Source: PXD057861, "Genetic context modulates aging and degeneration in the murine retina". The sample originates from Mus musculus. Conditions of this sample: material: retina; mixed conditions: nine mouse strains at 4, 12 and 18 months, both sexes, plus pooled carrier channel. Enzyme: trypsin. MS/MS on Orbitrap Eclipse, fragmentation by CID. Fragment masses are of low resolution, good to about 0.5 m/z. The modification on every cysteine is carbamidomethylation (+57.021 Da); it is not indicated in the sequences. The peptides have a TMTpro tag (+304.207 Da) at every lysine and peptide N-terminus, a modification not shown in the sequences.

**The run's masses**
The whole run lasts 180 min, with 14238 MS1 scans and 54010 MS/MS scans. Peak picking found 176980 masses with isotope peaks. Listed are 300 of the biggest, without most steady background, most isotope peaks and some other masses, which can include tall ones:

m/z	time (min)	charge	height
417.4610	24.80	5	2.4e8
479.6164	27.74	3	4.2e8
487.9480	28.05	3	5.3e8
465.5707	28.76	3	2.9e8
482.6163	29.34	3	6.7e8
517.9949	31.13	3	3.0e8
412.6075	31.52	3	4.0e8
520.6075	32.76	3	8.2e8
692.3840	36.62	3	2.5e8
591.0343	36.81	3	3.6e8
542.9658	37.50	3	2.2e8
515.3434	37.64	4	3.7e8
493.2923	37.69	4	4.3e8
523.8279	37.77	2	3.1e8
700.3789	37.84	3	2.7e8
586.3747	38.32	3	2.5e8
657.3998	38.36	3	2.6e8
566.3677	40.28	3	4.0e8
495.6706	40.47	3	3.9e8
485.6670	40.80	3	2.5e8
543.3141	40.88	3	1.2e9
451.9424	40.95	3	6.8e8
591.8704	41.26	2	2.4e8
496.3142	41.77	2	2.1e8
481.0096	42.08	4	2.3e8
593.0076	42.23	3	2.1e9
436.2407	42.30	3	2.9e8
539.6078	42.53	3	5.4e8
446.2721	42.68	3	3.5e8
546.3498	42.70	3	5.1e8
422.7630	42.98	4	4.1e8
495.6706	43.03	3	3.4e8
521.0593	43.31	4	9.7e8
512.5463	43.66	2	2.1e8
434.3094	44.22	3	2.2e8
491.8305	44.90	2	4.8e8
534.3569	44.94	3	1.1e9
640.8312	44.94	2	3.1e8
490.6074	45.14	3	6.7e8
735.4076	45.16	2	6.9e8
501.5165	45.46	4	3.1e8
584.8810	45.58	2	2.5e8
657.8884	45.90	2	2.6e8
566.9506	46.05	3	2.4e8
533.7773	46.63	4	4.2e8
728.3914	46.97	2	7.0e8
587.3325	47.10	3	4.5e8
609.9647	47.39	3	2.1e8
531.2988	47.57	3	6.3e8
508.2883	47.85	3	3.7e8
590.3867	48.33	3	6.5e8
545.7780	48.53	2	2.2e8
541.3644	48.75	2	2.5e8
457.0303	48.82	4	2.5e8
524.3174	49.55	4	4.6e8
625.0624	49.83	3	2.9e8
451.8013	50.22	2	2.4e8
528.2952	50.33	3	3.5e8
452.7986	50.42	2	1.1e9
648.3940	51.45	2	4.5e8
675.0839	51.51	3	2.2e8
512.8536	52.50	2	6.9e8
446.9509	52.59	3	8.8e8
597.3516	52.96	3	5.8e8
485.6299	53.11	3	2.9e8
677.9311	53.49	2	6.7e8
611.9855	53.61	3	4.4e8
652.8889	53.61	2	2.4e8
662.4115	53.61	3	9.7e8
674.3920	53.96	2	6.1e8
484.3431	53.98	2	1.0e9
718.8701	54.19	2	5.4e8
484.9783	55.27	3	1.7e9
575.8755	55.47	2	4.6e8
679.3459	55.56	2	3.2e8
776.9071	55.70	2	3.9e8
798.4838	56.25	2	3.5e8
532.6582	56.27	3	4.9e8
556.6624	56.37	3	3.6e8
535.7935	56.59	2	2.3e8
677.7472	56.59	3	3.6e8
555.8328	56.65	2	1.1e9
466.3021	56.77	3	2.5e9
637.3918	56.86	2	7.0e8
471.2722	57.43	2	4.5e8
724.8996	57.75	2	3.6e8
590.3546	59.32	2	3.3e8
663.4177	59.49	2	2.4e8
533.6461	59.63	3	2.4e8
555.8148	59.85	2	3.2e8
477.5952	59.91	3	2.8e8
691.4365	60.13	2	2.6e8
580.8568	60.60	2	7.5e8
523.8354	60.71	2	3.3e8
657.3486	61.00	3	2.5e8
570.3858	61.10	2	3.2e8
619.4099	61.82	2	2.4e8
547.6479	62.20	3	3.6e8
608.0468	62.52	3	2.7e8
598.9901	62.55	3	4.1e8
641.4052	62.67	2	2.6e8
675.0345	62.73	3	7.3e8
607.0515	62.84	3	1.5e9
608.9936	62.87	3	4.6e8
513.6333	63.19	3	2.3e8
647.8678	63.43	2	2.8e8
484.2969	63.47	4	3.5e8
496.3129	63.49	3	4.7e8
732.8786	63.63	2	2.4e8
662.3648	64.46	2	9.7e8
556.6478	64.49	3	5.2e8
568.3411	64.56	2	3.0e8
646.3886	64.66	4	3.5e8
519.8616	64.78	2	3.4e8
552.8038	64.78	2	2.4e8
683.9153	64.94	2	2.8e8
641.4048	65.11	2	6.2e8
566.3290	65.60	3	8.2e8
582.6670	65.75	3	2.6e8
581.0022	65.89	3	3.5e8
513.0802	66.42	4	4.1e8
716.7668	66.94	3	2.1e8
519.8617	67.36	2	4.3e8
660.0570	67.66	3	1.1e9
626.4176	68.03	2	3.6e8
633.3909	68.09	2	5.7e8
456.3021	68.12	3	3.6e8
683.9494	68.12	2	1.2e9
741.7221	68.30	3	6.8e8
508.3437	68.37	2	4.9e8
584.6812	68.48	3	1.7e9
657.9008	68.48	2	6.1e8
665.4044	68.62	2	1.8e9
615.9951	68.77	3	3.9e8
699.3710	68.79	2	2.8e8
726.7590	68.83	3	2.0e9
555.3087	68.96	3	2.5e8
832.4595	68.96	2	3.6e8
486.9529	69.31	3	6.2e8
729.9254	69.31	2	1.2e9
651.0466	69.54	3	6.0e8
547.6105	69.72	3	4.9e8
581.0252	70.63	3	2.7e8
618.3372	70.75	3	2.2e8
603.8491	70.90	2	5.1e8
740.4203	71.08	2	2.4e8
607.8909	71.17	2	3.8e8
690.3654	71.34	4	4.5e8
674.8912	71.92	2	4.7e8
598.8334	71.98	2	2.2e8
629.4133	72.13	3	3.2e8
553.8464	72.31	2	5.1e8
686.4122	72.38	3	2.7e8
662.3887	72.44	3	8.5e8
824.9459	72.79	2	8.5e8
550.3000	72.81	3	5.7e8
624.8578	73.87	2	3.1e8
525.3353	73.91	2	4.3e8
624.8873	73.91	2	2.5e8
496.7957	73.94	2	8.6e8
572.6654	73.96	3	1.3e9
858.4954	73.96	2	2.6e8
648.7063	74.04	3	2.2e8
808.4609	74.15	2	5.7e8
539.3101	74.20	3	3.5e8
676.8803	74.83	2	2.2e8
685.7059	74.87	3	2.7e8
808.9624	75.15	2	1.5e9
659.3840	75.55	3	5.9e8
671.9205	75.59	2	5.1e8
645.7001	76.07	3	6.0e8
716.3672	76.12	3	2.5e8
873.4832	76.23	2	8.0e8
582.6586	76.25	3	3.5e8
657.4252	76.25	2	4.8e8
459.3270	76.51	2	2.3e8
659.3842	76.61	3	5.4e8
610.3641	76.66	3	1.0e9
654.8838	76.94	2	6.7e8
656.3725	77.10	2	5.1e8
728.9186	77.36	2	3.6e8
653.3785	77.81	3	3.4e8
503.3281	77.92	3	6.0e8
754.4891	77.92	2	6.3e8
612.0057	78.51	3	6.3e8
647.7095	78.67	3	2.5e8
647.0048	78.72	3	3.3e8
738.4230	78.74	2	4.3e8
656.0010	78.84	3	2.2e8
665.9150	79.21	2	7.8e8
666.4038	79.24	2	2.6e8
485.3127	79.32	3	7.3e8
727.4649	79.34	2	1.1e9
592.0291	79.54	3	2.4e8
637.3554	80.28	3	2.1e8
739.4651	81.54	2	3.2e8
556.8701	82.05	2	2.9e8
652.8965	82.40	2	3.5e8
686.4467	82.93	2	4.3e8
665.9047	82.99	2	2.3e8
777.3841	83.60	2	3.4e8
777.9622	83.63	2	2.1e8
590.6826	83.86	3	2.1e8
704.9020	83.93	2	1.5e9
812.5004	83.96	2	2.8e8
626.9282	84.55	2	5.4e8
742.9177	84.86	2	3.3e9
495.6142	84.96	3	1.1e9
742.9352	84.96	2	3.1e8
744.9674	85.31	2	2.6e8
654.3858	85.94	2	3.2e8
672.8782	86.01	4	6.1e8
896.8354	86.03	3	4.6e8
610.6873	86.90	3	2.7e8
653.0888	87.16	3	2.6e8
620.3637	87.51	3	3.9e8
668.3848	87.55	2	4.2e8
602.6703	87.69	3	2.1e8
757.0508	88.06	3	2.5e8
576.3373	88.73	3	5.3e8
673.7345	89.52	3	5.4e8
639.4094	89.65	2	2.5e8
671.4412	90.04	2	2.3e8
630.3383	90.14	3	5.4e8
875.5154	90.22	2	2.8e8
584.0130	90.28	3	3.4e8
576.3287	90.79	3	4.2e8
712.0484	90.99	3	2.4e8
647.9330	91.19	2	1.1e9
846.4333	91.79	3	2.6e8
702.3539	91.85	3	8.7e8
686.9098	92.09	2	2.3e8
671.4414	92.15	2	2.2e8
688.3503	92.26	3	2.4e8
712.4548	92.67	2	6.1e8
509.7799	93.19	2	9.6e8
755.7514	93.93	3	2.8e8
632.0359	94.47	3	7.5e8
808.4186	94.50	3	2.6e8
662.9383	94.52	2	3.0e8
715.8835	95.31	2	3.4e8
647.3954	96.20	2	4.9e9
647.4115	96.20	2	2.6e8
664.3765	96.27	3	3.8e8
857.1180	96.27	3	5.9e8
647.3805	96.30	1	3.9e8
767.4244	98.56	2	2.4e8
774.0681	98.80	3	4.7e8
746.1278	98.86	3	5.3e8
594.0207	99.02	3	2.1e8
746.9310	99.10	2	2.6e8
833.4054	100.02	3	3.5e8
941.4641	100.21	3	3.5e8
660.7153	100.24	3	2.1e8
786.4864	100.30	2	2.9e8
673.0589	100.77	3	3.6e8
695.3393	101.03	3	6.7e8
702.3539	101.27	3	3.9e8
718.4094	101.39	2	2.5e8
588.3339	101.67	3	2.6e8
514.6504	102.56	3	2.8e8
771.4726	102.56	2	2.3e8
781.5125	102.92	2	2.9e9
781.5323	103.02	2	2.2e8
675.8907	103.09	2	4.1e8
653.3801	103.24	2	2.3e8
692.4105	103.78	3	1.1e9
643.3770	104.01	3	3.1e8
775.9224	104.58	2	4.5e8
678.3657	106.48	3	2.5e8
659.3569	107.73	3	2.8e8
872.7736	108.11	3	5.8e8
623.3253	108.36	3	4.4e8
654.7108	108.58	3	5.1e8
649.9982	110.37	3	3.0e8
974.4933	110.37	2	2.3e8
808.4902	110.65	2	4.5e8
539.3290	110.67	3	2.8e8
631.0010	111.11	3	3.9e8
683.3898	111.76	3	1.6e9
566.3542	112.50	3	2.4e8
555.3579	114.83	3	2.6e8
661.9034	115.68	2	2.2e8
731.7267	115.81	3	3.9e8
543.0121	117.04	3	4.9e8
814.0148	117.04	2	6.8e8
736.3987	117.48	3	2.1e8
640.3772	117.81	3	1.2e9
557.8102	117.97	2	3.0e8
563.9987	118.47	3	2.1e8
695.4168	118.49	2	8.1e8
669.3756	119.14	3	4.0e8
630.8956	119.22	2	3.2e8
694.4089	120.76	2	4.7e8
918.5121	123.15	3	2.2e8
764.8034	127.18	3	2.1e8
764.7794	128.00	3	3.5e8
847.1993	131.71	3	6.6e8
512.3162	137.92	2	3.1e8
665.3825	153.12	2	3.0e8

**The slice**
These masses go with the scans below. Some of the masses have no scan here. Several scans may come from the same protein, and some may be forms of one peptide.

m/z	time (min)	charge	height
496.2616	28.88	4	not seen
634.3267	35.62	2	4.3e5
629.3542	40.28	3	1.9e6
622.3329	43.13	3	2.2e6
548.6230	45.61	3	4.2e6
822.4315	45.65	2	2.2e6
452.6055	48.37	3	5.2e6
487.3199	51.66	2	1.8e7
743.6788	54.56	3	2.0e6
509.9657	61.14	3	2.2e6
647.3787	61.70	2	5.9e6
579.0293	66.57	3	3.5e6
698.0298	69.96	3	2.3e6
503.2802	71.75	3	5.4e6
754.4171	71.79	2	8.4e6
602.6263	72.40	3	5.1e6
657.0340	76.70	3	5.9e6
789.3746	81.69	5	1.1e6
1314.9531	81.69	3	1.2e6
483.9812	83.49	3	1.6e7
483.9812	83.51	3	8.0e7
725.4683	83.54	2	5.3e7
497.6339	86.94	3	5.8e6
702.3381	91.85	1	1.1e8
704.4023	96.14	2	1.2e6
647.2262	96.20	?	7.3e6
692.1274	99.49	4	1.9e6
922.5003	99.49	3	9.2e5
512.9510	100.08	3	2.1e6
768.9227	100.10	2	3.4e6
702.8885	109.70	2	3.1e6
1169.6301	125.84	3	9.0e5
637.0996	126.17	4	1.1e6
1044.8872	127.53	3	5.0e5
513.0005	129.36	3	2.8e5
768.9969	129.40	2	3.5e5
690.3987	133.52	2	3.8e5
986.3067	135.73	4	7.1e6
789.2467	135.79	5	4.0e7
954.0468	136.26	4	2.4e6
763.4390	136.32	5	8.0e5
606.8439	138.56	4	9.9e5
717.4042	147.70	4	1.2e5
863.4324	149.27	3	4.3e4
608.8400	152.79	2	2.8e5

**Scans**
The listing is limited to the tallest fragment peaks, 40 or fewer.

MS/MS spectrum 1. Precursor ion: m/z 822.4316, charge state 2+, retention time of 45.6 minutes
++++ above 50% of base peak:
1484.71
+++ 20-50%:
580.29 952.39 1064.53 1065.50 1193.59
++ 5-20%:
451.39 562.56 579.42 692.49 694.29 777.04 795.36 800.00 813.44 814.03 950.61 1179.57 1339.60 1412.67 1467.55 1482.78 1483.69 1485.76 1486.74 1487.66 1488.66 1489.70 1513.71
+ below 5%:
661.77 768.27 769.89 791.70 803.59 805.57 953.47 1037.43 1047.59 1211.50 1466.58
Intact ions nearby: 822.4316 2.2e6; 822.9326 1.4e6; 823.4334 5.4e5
Putative IDs:
  CDNEEIQK 99%
Protein: Rod cGMP-specific 3',5'-cyclic phosphodiesterase subunit alpha (Pde6a, P27664)
Annotation: y1 = 451.39, y2 = 579.42, b2 = 580.29, y3 = 692.49, b3 = 694.29, a4 = 795.36, y4-H2O = 803.59, parent-H2O++ = 813.44, y5 = 950.61, b5 = 952.39, b5 isotope = 953.47, a6 = 1037.43, y6 = 1064.53, y7 = 1179.57, b7 = 1193.59

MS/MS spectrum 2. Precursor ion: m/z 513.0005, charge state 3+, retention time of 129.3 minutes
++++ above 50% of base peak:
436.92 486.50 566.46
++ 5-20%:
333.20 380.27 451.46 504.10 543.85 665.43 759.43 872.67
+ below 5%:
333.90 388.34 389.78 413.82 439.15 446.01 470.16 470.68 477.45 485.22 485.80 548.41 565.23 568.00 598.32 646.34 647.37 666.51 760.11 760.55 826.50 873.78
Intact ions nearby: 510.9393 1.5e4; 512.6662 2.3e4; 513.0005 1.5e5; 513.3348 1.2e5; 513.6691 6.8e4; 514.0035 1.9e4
Putative IDs:
  LLDLLVDK 99%
Protein: ATPase family, AAA domain containing 2B (Atad2b, E9Q166)
Annotation: y3++ = 333.20, b4++ = 380.27, y4++ = 389.78, b5++ = 436.92, y1 = 451.46, b6++ = 486.50, y6++ = 504.10, b7++ = 543.85, y2 = 566.46, y3-H2O = 647.37, y3 = 665.43, y3 isotope = 666.51, b4 = 759.43, b5 = 872.67, b5 isotope = 873.78

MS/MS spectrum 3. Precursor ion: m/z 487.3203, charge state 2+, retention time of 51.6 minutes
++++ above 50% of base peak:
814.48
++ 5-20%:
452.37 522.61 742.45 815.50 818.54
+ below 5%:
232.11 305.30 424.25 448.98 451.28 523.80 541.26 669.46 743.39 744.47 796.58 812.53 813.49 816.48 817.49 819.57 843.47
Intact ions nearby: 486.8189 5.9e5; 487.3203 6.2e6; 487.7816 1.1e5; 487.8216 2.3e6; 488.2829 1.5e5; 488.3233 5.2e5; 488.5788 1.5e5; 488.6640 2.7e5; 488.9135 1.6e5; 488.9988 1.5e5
Putative IDs: none found

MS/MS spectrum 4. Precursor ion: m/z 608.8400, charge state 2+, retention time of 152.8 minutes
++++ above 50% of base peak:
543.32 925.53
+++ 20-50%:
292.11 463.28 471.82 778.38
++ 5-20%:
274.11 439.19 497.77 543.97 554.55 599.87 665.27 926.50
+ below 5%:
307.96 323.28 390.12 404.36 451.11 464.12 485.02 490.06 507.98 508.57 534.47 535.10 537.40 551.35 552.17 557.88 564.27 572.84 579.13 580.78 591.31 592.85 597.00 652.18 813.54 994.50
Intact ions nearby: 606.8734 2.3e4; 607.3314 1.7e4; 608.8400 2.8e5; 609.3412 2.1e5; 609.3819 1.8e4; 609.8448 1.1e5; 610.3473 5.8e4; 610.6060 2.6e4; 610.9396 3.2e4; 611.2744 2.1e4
Putative IDs:
  VFNLFCL 98%
Protein: Heterogeneous nuclear ribonucleoprotein L-like (Hnrnpll, Q921F4)
Annotation: y2-H2O = 274.11, y2 = 292.11, b1 = 404.36, y3 = 439.19, b2 = 551.35, y4 = 552.17, parent-H2O++ = 599.87, b3 = 665.27, b4 = 778.38, b5 = 925.53, b5 isotope = 926.50

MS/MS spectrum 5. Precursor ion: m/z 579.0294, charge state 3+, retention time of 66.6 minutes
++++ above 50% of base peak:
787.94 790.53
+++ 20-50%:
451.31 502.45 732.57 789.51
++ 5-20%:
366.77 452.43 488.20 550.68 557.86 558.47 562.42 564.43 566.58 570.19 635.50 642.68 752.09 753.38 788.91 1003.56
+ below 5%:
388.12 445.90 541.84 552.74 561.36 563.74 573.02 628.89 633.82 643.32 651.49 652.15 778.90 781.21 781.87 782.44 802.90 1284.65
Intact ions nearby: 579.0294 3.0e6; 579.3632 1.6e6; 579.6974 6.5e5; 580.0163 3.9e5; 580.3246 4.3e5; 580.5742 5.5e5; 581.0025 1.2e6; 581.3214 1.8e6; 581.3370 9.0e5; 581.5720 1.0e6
Putative IDs:
  ERGGVSLPALK 99%
Protein: Histone H1.5 (H1-5, P43276)
Annotation: y4++ = 366.77, b6++ = 445.90, y1 = 451.31, y1 isotope = 452.43, b7++ = 502.45, b8-H2O++ = 541.84, a2 = 562.42, y2 = 564.43, y3 = 635.50, y10-H2O++ or b10++ = 642.68, y10++ = 651.49, y4 = 732.57, b7 = 1003.56, b10 = 1284.65

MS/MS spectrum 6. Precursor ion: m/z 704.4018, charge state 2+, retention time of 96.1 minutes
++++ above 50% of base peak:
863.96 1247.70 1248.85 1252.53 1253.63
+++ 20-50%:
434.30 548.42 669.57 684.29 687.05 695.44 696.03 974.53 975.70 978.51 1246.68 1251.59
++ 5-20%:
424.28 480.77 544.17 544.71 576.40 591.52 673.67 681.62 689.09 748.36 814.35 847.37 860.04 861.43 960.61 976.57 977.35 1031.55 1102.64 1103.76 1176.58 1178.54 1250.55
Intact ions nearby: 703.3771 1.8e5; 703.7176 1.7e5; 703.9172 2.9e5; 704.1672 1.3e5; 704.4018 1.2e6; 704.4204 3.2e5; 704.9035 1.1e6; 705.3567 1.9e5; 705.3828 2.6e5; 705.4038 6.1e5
Putative IDs:
  ELSNVLAAMR 99%
Protein: Large ribosomal subunit protein eL36 (Rpl36, P47964)
Annotation: b1 = 434.30, parent-H2O++ = 695.44, b4 = 748.36, b5 = 847.37, y8 = 861.43, b6 = 960.61, y9 = 974.53, b7 = 1031.55, b8 = 1102.64, b8 isotope = 1103.76

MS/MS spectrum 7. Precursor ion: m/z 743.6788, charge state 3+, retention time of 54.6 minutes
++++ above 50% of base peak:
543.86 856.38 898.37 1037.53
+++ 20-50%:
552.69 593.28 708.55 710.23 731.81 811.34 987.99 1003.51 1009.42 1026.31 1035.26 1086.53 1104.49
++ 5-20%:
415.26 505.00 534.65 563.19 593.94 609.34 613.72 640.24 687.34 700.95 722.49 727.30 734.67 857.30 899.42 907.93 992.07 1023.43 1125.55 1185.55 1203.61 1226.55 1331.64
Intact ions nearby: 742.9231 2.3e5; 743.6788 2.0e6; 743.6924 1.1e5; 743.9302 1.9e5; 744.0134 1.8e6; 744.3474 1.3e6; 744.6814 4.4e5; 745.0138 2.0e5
Putative IDs:
  YGDSEFTVQSTTGHCVH 99%
Protein: Heterogeneous nuclear ribonucleoprotein F (Hnrnpf, Q9Z2X1)
Annotation: y3 = 415.26, b7++ = 552.69, b8-H2O++ = 593.28, y5 = 609.34, y11++ = 613.72, b3 = 640.24, y12++ = 687.34, b10-H2O++ = 700.95, y6 = 710.23, b4 = 727.30, y7 = 811.34, b5 = 856.38, b5 isotope = 857.30, y8 = 898.37, y8 isotope = 899.42, b14++ = 907.93, b15++ = 987.99, b6 = 1003.51, y9-NH3 = 1009.42, y9 = 1026.31, b16++ = 1037.53, b7-H2O = 1086.53, b7 = 1104.49, y10 = 1125.55, b8-H2O = 1185.55, b8 = 1203.61, y11 = 1226.55, b9 = 1331.64

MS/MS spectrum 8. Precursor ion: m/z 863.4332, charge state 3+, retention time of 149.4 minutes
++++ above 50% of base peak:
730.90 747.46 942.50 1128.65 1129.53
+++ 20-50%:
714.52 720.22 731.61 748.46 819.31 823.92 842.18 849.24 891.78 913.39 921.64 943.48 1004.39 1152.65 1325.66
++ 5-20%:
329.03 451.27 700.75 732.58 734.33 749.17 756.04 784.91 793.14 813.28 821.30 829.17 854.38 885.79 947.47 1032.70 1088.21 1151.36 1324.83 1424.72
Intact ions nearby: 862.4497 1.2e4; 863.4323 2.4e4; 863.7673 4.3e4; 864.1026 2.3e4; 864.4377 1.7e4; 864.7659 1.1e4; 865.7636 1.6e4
Putative IDs:
  EFFDVWPVLM(+15.99)GEAPAYSGPR 90%
Protein: Rod cGMP-specific 3',5'-cyclic phosphodiesterase subunit alpha (Pde6a, P27664)
Annotation: y3 = 329.03, y14++ = 730.90, y7 = 747.46, y7 isotope = 748.46, b10++ = 793.14, b11++ = 821.30, y15++ = 823.92, b13++ = 921.64, b5 = 942.50, b5 isotope = 943.48, y9 = 947.47, y10 or y18++ = 1004.39, b6 = 1128.65, b6 isotope = 1129.53, b8 = 1324.83

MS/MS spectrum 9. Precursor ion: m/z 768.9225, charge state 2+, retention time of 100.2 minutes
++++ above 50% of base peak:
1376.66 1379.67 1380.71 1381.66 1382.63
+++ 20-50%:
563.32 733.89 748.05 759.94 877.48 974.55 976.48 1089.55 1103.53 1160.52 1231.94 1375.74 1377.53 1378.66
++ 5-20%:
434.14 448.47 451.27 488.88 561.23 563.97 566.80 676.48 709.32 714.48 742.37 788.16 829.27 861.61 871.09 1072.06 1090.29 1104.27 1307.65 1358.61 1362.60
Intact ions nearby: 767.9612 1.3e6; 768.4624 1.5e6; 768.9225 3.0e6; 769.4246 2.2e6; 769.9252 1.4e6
Compared with scan 6, the neutral mass is about 129.04 Da heavier. The peaks in common include scan 6's b1, y8 and y9. Moved by the same mass: scan 6's b4 to 877.48 (b5 here), b5 to 976.48 (b6 here), b6 to 1089.55 (b7 here), b7 to 1160.52 (b8 here).
Putative IDs:
  EELSNVLAAMR 99%
Protein: Large ribosomal subunit protein eL36 (Rpl36, P47964)
Annotation: b1 = 434.14, y5 = 561.23, b2 = 563.32, b3 = 676.48, parent-H2O++ = 759.94, y8 = 861.61, b5 = 877.48, y9 = 974.55, b6 = 976.48, b7 = 1089.55, y10 = 1103.53, b8 = 1160.52, b10 = 1362.60

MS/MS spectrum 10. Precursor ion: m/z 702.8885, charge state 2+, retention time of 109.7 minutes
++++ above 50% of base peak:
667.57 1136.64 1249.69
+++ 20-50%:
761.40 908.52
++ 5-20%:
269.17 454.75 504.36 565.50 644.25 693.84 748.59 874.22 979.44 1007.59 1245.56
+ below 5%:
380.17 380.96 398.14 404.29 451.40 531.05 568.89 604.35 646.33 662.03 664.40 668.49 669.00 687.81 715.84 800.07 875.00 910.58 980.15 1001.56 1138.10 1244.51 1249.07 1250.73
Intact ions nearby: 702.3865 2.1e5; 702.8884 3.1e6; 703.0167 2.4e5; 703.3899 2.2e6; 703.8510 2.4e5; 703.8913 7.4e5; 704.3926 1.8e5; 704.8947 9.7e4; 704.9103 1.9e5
Putative IDs: no peptide assigned

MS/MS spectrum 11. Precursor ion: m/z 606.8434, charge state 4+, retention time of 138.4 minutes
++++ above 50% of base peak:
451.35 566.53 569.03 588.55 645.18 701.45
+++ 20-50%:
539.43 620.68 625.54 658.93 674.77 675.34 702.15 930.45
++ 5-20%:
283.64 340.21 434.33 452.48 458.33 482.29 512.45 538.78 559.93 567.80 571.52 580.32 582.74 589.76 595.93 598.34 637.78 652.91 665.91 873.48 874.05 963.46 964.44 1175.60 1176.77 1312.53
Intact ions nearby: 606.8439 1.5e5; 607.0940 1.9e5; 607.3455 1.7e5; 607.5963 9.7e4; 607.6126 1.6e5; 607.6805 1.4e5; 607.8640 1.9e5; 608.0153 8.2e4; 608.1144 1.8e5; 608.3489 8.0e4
Putative IDs:
  EPGLFDLVIINDDLDK 99%
Protein: Guanylate kinase (Guk1, Q64520)
Annotation: y2++ = 283.64, y3++ = 340.21, b1 = 434.33, y1 = 451.35, y1 isotope = 452.48, b6++ = 482.29, y6++ = 512.45, b7++ = 538.78, y2 = 566.53, y7++ = 569.03, b8++ or b3 = 588.55, y8++ = 625.54, b9++ = 645.18, y9-H2O++ = 665.91, y9++ = 674.77, b4 or b10++ = 701.45, b13++ = 873.48, b14++ = 930.45, b6 = 963.46, b6 isotope = 964.44, b8 = 1175.60, b8 isotope = 1176.77

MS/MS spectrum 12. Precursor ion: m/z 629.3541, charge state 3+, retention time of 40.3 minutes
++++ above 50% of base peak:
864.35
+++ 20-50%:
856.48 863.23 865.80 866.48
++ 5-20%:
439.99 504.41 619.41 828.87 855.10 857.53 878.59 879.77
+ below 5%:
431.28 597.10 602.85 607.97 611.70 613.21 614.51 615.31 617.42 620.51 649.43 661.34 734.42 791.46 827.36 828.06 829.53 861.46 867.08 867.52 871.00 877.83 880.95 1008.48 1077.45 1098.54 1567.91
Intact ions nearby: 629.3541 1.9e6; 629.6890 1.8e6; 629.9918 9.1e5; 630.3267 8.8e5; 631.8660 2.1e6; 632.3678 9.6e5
Putative IDs:
  NTETEESLAKR 99%
Protein: Guanylate kinase (Guk1, Q64520)
Annotation: y5++ = 439.99, y6++ = 504.41, y8++ = 619.41, b3 = 649.43, y3-NH3 = 661.34, b10++ = 856.48, y5 = 878.59, b5 = 879.77, b5 isotope = 880.95, b6 = 1008.48

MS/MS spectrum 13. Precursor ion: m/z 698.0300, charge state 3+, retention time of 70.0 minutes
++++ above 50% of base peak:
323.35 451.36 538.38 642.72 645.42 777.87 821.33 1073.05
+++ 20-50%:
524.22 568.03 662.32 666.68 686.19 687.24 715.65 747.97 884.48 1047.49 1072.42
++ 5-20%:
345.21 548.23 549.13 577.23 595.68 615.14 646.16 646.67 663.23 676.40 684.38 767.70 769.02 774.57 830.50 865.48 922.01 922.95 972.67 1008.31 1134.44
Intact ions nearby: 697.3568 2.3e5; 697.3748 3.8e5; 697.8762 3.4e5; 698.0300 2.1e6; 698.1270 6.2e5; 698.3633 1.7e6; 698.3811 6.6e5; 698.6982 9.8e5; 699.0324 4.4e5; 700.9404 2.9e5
Putative IDs:
  YESSLYSQEYSK 99%
Protein: Microtubule-associated protein 1B (Map1b, P14873)
Annotation: y1 = 451.36, b6++ = 524.22, y2 = 538.38, b7++ = 568.03, b3 = 684.38, b10-H2O++ = 769.02, b10++ = 777.87, b11++ = 821.33, y4 = 830.50, b5 = 884.48, b6 = 1047.49, b7 = 1134.44

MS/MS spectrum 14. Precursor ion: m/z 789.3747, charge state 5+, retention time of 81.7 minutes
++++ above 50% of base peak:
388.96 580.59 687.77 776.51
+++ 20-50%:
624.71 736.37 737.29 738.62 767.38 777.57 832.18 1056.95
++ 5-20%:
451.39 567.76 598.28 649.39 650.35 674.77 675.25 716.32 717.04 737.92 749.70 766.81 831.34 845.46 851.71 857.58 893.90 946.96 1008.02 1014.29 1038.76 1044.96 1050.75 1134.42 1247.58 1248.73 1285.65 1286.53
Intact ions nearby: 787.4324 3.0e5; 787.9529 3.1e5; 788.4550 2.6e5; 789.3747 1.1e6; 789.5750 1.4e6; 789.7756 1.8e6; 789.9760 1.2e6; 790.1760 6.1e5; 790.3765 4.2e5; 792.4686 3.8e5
Putative IDs:
  GSAESPDEGITTTEGEGECEQTPEELEPVEK 90%
Protein: Microtubule-associated protein 1B (Map1b, P14873)
Annotation: y4++ = 388.96, y1 = 451.39, y2 = 580.59, b4 = 649.39, b4 isotope = 650.35, y9++ = 687.77, b5 = 736.37, y10++ = 737.92, y4 = 776.51, y4 isotope = 777.57, b9 = 1134.42, b10 or y19++ = 1247.58, b22++ = 1285.65

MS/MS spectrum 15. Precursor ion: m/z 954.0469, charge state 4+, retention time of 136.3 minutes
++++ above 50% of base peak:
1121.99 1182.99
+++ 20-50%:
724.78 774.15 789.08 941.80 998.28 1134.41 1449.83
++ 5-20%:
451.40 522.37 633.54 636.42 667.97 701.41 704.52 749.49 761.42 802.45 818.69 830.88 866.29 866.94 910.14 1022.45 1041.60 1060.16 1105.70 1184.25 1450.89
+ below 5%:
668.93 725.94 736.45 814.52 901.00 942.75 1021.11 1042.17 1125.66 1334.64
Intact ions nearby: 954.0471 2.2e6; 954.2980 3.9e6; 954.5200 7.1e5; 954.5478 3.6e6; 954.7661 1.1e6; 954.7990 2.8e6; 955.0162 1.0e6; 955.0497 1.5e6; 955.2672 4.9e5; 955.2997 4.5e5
Putative IDs:
  LASQPDVDGFLVGGASLKPEFVDIINAK 90%
Protein: Triosephosphate isomerase (Tpi1, P17751)
Annotation: y1 = 451.40, y2 = 522.37, y3 = 636.42, b10++ or y9-H2O++ = 667.97, b4 = 704.52, y4 = 749.49, b12++ = 774.15, b13++ = 802.45, b14++ = 830.88, b15++ = 866.29, b16-H2O++ = 901.00, b16++ = 910.14, y11++ = 941.80, y12++ = 998.28, y13++ = 1041.60, y15++ = 1105.70, y16++ = 1134.41, b18++ = 1182.99, b10 = 1334.64, y10 = 1449.83, y10 isotope = 1450.89

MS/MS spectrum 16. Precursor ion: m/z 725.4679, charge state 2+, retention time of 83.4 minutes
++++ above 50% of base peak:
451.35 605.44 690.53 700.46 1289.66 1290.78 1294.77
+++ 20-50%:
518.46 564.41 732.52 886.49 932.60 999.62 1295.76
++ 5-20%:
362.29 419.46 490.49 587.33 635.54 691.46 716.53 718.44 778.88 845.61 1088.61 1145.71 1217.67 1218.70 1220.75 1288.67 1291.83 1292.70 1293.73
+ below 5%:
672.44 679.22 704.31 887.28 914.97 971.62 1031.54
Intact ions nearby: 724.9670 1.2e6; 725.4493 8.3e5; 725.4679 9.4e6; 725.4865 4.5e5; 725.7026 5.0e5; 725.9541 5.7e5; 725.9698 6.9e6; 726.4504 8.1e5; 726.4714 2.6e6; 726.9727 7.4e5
Compared with scan 5, this peptide measures about 285.15 Da lighter. Shared peaks include that scan's y1, y2, y3 and y4. Moved by the same mass: that scan's b7 to 718.44 (b5 here), b10 to 999.62 (b8 here).
Putative IDs:
  GGVSLPALK 99%
Protein: Histone H1.5 (H1-5, P43276)
Annotation: b1 = 362.29, b2 = 419.46, y1 = 451.35, a3 = 490.49, b3 = 518.46, y2 = 564.41, b4-H2O = 587.33, b4 = 605.44, y3 = 635.54, b5-H2O = 700.46, parent-H2O++ = 716.53, b5 = 718.44, y4 = 732.52, y5 = 845.61, b7 = 886.49, y6 = 932.60, a8 = 971.62, b8 = 999.62, y8 = 1088.61

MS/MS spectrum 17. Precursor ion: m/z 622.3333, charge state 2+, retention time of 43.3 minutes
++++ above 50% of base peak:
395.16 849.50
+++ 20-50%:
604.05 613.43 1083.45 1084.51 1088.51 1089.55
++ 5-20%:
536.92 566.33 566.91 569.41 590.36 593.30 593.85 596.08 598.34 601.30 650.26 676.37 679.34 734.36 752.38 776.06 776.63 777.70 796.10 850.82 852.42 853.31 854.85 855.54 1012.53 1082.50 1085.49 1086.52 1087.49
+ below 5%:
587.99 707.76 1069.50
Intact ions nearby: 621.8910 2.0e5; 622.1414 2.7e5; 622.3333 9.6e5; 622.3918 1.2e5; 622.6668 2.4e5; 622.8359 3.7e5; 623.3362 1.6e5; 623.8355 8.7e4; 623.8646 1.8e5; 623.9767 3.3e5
Putative IDs:
  STLQDYGR 98%
Protein: Non-lysosomal glucosylceramidase (Gba2, Q69ZF3)
Annotation: y3 = 395.16, parent-H2O++ = 613.43, b5 = 849.50, y7 = 852.42, b6 = 1012.53, b7 = 1069.50

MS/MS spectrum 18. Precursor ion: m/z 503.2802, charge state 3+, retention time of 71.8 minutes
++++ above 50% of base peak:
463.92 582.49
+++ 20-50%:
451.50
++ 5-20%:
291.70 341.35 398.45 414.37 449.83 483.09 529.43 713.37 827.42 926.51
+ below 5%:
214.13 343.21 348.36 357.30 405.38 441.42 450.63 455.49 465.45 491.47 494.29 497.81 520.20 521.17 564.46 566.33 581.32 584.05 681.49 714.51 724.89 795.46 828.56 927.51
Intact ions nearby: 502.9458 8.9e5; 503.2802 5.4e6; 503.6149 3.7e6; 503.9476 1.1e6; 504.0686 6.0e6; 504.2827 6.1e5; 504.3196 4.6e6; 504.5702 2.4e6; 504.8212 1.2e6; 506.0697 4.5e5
Putative IDs:
  CTFNVMK 99%
Protein: Rod cGMP-specific 3',5'-cyclic phosphodiesterase subunit alpha (Pde6a, P27664)
Annotation: y2++ = 291.70, y3++ = 341.35, b3++ = 357.30, y4++ = 398.45, b4-H2O++ = 405.38, b4++ = 414.37, y1 = 451.50, b5++ = 463.92, b1 = 465.45, b6-H2O++ = 520.20, b6++ = 529.43, b2 = 566.33, y2 = 582.49, y3 = 681.49, b3 = 713.37, b3 isotope = 714.51, y4 = 795.46, b4 = 827.42, b4 isotope = 828.56, b5 = 926.51, b5 isotope = 927.51

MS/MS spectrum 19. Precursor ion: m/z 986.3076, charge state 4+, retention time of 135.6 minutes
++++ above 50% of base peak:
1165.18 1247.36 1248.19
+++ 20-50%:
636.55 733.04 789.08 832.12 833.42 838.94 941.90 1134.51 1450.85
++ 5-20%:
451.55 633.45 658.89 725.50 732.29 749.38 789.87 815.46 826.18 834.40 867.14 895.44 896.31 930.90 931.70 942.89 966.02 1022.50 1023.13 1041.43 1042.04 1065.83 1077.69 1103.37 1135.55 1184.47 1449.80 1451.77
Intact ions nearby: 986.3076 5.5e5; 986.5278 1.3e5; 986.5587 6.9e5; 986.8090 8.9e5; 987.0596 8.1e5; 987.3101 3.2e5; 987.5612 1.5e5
Against scan 15, the neutral mass is about 129.04 Da heavier. The peaks in common include that scan's y1, y3, y4, y11++, y13++ and y16++. Shifted by that mass, divided by the ion's charge: that scan's b4 to 833.42 (b5 here), b13++ to 867.14 (b14++ here), b18++ to 1247.36 (b19++ here).
Putative IDs:
  ELASQPDVDGFLVGGASLKPEFVDIINAK 90%
Protein: Triosephosphate isomerase (Tpi1, P17751)
Annotation: y1 = 451.55, y3 = 636.55, y10++ = 725.50, y4 = 749.38, b12++ = 789.08, b5-H2O = 815.46, b5 = 833.42, b5 isotope = 834.40, b14++ = 867.14, b16++ or b6 = 930.90, y11++ = 941.90, y13++ = 1042.04, y16++ = 1134.51, b19++ = 1247.36, y22++ or y10 = 1449.80

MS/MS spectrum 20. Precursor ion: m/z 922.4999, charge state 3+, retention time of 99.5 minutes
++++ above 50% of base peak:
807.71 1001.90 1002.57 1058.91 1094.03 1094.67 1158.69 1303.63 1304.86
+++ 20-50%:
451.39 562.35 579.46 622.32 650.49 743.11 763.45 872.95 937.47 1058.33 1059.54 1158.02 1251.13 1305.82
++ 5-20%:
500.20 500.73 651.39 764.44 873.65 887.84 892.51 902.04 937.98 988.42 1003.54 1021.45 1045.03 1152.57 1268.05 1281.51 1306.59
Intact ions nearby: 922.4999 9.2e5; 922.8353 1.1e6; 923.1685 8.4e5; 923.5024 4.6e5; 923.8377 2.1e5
Putative IDs:
  FKDEDLQEMEELAQK 99%
Protein: MAGUK p55 subfamily member 4 (Mpp4, Q6P7F1)
Annotation: y1 = 451.39, b3++ = 500.73, y2-NH3 = 562.35, y2 = 579.46, b5++ = 622.32, y3 = 650.49, y3 isotope = 651.39, b7++ = 743.11, y4 = 763.45, y4 isotope = 764.44, b8++ = 807.71, b9++ = 872.95, y5 = 892.51, b10++ = 937.47, b11++ = 1001.90, y6 = 1021.45, b12++ = 1058.91, b13++ = 1094.03, y7 = 1152.57, y14++ or b14++ = 1158.02, y8 = 1281.51

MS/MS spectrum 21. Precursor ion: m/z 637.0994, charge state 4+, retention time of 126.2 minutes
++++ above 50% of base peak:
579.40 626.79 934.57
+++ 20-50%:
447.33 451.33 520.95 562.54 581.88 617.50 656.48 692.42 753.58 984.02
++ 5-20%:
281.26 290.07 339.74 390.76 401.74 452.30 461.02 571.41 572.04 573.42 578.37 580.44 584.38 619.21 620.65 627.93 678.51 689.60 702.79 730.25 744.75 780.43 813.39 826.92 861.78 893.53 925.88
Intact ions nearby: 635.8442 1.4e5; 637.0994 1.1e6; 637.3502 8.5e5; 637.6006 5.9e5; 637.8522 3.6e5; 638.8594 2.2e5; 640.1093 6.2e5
Putative IDs:
  MIACLFTELNQNQVQK 99%
Protein: Hexokinase-2 (Hk2, O08528)
Annotation: y3++ = 339.74, y1 = 451.33, y1 isotope = 452.30, y5++ = 461.02, b6++ = 520.95, y2 = 579.40, y2 isotope = 580.44, y7++ = 581.88, b8-H2O++ = 626.79, y3 = 678.51, b9++ = 692.42, y9++ = 702.79, y10++ = 753.58, b4 = 780.43, b11++ = 813.39, y11++ = 826.92, b5 = 893.53, b13++ = 934.57, b14++ = 984.02

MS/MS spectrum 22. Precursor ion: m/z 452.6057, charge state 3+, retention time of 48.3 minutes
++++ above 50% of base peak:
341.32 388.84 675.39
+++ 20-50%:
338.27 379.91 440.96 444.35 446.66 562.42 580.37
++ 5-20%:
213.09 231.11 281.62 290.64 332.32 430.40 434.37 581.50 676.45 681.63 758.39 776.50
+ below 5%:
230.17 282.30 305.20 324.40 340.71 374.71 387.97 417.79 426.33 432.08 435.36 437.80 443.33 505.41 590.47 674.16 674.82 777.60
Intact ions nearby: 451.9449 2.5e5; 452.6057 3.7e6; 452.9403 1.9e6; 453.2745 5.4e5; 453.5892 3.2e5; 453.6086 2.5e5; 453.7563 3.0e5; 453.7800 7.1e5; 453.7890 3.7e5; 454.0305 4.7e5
Putative IDs:
  EAGITEK 99%
Protein: Triosephosphate isomerase (Tpi1, P17751)
Annotation: y2++ = 290.64, b4++ = 338.27, y3++ = 341.32, b5-H2O++ = 379.91, b5++ = 388.84, y5++ = 426.33, b6-H2O++ = 444.35, parent-H2O+++ = 446.66, b2 = 505.41, b3 = 562.42, y2 = 580.37, y2 isotope = 581.50, b4 = 675.39, b4 isotope = 676.45, y3 = 681.63, b5 = 776.50

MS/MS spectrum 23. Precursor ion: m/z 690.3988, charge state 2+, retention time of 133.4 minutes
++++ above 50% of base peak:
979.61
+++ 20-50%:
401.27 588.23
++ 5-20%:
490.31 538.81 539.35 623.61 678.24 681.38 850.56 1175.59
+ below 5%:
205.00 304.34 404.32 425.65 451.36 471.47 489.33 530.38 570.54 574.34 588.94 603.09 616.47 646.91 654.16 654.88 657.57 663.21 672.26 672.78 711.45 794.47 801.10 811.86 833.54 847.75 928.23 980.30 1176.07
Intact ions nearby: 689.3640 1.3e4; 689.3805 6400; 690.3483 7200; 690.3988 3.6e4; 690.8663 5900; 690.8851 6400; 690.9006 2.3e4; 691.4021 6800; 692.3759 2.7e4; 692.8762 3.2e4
Putative IDs:
  VVLAYEPVW 99%
Protein: Triosephosphate isomerase (Tpi1, P17751)
Annotation: y2 = 304.34, y3 = 401.27, b1 = 404.32, b3 = 616.47, parent-H2O++ = 681.38, b5-NH3 = 833.54, b5 = 850.56, b6 = 979.61, b8 = 1175.59

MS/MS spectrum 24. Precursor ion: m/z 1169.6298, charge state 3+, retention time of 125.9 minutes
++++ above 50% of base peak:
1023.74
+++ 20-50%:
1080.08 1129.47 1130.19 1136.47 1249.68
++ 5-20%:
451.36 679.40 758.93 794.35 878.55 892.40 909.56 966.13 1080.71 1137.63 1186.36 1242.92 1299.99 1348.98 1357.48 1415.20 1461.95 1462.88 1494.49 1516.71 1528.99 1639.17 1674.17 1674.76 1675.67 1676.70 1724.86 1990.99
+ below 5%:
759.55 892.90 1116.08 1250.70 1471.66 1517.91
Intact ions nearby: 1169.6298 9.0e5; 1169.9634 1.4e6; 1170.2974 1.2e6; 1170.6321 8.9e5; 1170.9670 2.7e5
Against scan 11, the neutral mass is about 1082.52 Da heavier. Shared peaks include scan 11's y1. Shifted by that mass, divided by the ion's charge: scan 11's b1 to 1516.71 (b8 here), b7++ to 1080.08 (b14++ here), b9++ to 1186.36 (b16++ here), b13++ to 1415.20 (b20++ here), b14++ to 1471.66 (b21++ here).
Putative IDs:
  TDMESSKEPGLFDLVIINDDLDK 99%
Protein: Guanylate kinase (Guk1, Q64520)
Annotation: y1 = 451.36, y3 = 679.40, b8++ = 758.93, y4 = 794.35, b11++ = 892.90, y5 = 909.56, b12++ = 966.13, b13++ or y6 = 1023.74, b14++ = 1080.08, b15++ = 1129.47, y7 = 1136.47, y7 isotope = 1137.63, b16++ = 1186.36, b17++ = 1242.92, y8 = 1249.68, y8 isotope = 1250.70, b18++ = 1299.99, y9 or b19-NH3++ = 1348.98, b19++ = 1357.48, b20++ = 1415.20, y10 = 1461.95, y10 isotope = 1462.88, b21++ = 1471.66, b8 = 1516.71, b8 isotope = 1517.91, b22++ = 1528.99, y15 = 1990.99

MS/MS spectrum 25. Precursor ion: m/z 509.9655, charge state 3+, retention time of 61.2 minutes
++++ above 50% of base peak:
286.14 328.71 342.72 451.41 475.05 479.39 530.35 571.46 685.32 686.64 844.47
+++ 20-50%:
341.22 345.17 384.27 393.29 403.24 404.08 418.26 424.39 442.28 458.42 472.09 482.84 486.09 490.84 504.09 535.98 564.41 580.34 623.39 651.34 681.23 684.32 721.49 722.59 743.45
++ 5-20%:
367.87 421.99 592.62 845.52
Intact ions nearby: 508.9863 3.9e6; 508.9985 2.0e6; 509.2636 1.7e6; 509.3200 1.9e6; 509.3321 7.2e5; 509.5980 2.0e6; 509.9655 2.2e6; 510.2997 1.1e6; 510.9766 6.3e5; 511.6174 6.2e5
Putative IDs:
  HEITGDILVAR 99%
Protein: MAGUK p55 subfamily member 4 (Mpp4, Q6P7F1)
Annotation: y5++ or b2++ = 286.14, b3++ = 342.72, y3 = 345.17, b4++ = 393.29, b5++ = 421.99, b1 = 442.28, y4 = 458.42, y9++ or b6++ = 479.39, parent-H2O+++ = 504.09, b7++ = 535.98, y5 or b2 = 571.46, b8++ = 592.62, b3 = 684.32, y6 = 686.64, y7 = 743.45, y8 = 844.47, y8 isotope = 845.52

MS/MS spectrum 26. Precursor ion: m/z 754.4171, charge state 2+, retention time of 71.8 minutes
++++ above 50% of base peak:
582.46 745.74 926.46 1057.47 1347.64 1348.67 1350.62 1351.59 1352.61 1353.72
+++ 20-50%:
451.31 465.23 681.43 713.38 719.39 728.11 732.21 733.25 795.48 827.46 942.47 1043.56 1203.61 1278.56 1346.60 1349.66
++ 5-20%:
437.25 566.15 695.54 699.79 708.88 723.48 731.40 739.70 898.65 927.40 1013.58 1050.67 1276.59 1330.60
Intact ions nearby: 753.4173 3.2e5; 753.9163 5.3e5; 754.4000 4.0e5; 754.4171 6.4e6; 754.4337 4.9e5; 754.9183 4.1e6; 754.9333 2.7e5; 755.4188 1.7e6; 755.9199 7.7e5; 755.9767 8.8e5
Same neutral mass as scan 18, in a different charge state and at about the same time. The peaks in common include scan 18's b2, b3, b4, b5, y1, y2, y3 and y4.
Putative IDs:
  CTFNVMK 99%
Protein: Rod cGMP-specific 3',5'-cyclic phosphodiesterase subunit alpha (Pde6a, P27664)
Annotation: a1 = 437.25, y1 = 451.31, b1 = 465.23, b2 = 566.15, y2 = 582.46, y3 = 681.43, b3 = 713.38, parent-H2O++ = 745.74, y4 = 795.48, b4 = 827.46, b5 = 926.46, b5 isotope = 927.40, y5 = 942.47, y6 = 1043.56, b6 = 1057.47

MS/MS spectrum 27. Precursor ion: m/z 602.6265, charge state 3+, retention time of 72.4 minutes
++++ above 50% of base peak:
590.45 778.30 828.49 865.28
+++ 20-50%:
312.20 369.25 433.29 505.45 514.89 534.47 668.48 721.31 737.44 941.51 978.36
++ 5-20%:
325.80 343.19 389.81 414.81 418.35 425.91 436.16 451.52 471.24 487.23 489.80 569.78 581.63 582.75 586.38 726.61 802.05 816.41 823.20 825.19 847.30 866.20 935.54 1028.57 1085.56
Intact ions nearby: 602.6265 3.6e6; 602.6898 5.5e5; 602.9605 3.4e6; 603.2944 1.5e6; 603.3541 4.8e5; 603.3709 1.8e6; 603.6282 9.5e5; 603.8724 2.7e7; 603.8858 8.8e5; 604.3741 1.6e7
Putative IDs:
  LSYCLSGMYDHR 99%
Protein: Heterogeneous nuclear ribonucleoprotein F (Hnrnpf, Q9Z2X1)
Annotation: y2 = 312.20, y6++ = 389.81, b1 = 418.35, y7++ = 433.29, b2-H2O = 487.23, y8++ = 489.80, b2 = 505.45, b6++ = 514.89, b7-H2O++ = 534.47, y9++ = 569.78, y4 = 590.45, b3 = 668.48, y5 = 721.31, y6 = 778.30, b11++ = 816.41, b4 = 828.49, y7 = 865.28, y7 isotope = 866.20, b5 = 941.51, y8 = 978.36, b6 = 1028.57, b7 = 1085.56

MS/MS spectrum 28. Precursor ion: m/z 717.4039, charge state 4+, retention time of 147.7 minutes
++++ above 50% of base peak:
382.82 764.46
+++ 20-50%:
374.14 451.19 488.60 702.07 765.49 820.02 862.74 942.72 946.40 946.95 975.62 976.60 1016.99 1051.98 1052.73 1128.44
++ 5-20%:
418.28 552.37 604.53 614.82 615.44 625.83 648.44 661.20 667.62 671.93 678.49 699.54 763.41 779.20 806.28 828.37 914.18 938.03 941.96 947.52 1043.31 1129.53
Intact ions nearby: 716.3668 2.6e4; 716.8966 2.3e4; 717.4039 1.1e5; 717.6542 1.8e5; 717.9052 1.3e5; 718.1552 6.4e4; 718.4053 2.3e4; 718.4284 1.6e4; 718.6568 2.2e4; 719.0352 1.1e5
Putative IDs:
  MVLVDLPGVINTVTSGMAPDTK 99%
Protein: Dynamin-like GTPase OPA1, mitochondrial (Opa1, P58281)
Annotation: y4++ = 382.82, y5++ = 418.28, y1 = 451.19, y2 = 552.37, b3 = 648.44, y3 = 667.62, y12++ = 763.41, y4 = 764.46, y4 isotope = 765.49, b12++ = 779.20, y13++ = 820.02, b13++ = 828.37, b5 = 862.74, y16++ = 946.95, b6 = 975.62, b6 isotope = 976.60, b17++ = 1016.99, b18-H2O++ = 1043.31, b18++ = 1051.98

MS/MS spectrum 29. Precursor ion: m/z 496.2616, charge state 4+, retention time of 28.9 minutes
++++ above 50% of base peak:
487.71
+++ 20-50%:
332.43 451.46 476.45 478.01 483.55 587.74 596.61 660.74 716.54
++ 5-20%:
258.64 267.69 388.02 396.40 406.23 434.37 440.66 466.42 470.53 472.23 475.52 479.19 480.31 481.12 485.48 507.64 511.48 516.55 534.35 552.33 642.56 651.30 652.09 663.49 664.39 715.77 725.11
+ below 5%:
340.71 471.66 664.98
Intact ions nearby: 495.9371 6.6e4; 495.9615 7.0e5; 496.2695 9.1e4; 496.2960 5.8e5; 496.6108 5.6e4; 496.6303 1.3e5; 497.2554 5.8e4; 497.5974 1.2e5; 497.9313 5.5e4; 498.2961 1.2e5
Putative IDs:
  TQEQCVHNETK 99%
Protein: Dynamin-like GTPase OPA1, mitochondrial (Opa1, P58281)
Annotation: b1 = 406.23, y1-NH3 = 434.37, y1 = 451.46, b5++ = 476.45, y6++ = 516.55, b2 = 534.35, y2 = 552.33, y7++ = 596.61, y8++ = 660.74, y9++ = 725.11

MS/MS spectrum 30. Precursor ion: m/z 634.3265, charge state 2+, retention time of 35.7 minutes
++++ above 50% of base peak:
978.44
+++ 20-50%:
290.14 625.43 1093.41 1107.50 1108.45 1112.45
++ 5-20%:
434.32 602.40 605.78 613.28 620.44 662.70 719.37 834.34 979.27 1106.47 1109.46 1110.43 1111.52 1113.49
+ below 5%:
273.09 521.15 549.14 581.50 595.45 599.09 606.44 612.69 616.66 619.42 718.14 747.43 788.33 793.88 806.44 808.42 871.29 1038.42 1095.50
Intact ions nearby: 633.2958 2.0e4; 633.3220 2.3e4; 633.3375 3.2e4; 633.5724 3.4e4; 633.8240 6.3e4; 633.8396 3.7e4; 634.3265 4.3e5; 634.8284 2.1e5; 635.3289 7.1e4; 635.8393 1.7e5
Putative IDs:
  ESVVSGDDR 99%
Protein: Microtubule-associated protein 1B (Map1b, P14873)
Annotation: y2-NH3 = 273.09, y2 = 290.14, b1 = 434.32, b2 = 521.15, y5 = 549.14, b3-H2O = 602.40, b3 = 620.44, parent-H2O++ = 625.43, b4 = 719.37, y7 = 747.43, b5-H2O = 788.33, b5 = 806.44, y8 = 834.34, b7 = 978.44, b7 isotope = 979.27, b8 = 1093.41

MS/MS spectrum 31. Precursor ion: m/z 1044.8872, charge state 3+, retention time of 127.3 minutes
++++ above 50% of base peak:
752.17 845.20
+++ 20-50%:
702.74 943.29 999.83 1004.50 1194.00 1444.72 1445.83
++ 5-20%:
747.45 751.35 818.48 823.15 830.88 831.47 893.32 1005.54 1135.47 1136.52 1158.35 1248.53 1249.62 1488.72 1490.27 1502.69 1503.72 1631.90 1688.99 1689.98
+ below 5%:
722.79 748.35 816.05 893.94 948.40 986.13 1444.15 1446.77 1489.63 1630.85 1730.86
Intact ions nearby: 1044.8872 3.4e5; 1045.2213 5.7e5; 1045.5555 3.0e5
Putative IDs:
  QKEFFDVWPVLMGEAPAYSGPR 90%
Protein: Rod cGMP-specific 3',5'-cyclic phosphodiesterase subunit alpha (Pde6a, P27664)
Annotation: b6++ = 702.74, y14++ = 722.79, y7 = 747.45, y7 isotope = 748.35, b7++ = 752.17, y15++ = 816.05, y8 = 818.48, b8++ = 845.20, b10++ = 943.29, b11++ = 999.83, y10 = 1004.50, y10 isotope = 1005.54, y11 = 1135.47, y11 isotope = 1136.52, b14++ = 1158.35, b15++ = 1194.00, y12 = 1248.53, y12 isotope = 1249.62, y14 = 1444.72, y14 isotope = 1445.83, b7 = 1502.69, b7 isotope = 1503.72, y15 = 1630.85, b8 = 1688.99, b8 isotope = 1689.98

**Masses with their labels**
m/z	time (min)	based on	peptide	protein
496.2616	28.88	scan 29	TQEQCVHNETK	Opa1
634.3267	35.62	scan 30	ESVVSGDDR	Map1b
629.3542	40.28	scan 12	NTETEESLAKR	Guk1
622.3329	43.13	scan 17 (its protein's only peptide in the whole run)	STLQDYGR	Gba2 (rests on one peptide)
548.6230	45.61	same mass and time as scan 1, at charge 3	CDNEEIQK	Pde6a
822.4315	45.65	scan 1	CDNEEIQK	Pde6a
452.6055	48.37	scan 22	EAGITEK	Tpi1
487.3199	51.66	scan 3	not assigned	-
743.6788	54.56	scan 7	YGDSEFTVQSTTGHCVH	Hnrnpf
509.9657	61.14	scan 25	HEITGDILVAR	Mpp4
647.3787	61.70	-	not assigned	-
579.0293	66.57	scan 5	ERGGVSLPALK	H1-5
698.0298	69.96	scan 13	YESSLYSQEYSK	Map1b
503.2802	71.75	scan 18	CTFNVMK	Pde6a
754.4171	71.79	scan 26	CTFNVMK	Pde6a
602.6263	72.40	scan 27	LSYCLSGMYDHR	Hnrnpf
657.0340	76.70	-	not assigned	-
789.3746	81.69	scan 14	GSAESPDEGITTTEGEGECEQTPEELEPVEK	Map1b
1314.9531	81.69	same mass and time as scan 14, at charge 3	GSAESPDEGITTTEGEGECEQTPEELEPVEK	Map1b
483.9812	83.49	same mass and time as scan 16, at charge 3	GGVSLPALK	H1-5
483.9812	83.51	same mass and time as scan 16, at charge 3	GGVSLPALK	H1-5
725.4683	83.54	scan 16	GGVSLPALK	H1-5
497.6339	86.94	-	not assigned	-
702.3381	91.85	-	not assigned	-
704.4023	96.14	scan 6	ELSNVLAAMR	Rpl36
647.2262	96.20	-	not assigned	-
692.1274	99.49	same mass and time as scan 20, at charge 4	FKDEDLQEMEELAQK	Mpp4
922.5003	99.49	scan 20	FKDEDLQEMEELAQK	Mpp4
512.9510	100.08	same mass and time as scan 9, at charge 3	EELSNVLAAMR	Rpl36
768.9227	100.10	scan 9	EELSNVLAAMR	Rpl36
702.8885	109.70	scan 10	not assigned	-
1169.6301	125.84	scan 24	TDMESSKEPGLFDLVIINDDLDK	Guk1
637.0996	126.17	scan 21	MIACLFTELNQNQVQK	Hk2
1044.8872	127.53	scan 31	QKEFFDVWPVLMGEAPAYSGPR	Pde6a
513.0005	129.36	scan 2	LLDLLVDK	Atad2b
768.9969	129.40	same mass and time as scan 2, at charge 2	LLDLLVDK	Atad2b
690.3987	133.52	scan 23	VVLAYEPVW	Tpi1
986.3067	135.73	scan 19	ELASQPDVDGFLVGGASLKPEFVDIINAK	Tpi1
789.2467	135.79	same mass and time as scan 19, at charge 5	ELASQPDVDGFLVGGASLKPEFVDIINAK	Tpi1
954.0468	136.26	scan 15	LASQPDVDGFLVGGASLKPEFVDIINAK	Tpi1
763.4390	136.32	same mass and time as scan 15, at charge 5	LASQPDVDGFLVGGASLKPEFVDIINAK	Tpi1
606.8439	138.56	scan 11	EPGLFDLVIINDDLDK	Guk1
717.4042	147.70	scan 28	MVLVDLPGVINTVTSGMAPDTK	Opa1
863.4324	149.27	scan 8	EFFDVWPVLM(+15.99)GEAPAYSGPR	Pde6a
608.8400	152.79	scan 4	VFNLFCL	Hnrnpll

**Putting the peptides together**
- Scans 1, 8, 18, 26 and 31: 4 peptides of Rod cGMP-specific 3',5'-cyclic phosphodiesterase subunit alpha (Pde6a, P27664). These scans cover residues 77-83, 285-306 and 460-467 of its 859 residues.
- Scans 5 and 16: 2 peptides of Histone H1.5 (H1-5, P43276). These scans cover residues 53-63 of its 223 residues.
- Scans 6 and 9: 2 peptides of Large ribosomal subunit protein eL36 (Rpl36, P47964). These scans cover residues 88-98 of its 105 residues.
- Scans 7 and 27: 2 peptides of Heterogeneous nuclear ribonucleoprotein F (Hnrnpf, Q9Z2X1). These scans cover residues 264-292 of its 415 residues.
- Scans 11, 12 and 24: 3 peptides of Guanylate kinase (Guk1, Q64520). These scans cover residues 138-148 and 154-176 of its 198 residues.
- Scans 13, 14 and 30: 3 peptides of Microtubule-associated protein 1B (Map1b, P14873). These scans cover residues 884-914, 988-996 and 1162-1173 of its 2464 residues.
- Scans 15, 19, 22 and 23: 4 peptides of Triosephosphate isomerase (Tpi1, P17751). These scans cover residues 136-142, 161-169 and 220-248 of its 249 residues.
- Scans 20 and 25: 2 peptides of MAGUK p55 subfamily member 4 (Mpp4, Q6P7F1). These scans cover residues 170-180 and 571-585 of its 635 residues.
- Scans 28 and 29: 2 peptides of Dynamin-like GTPase OPA1, mitochondrial (Opa1, P58281). These scans cover residues 394-415 and 782-792 of its 960 residues.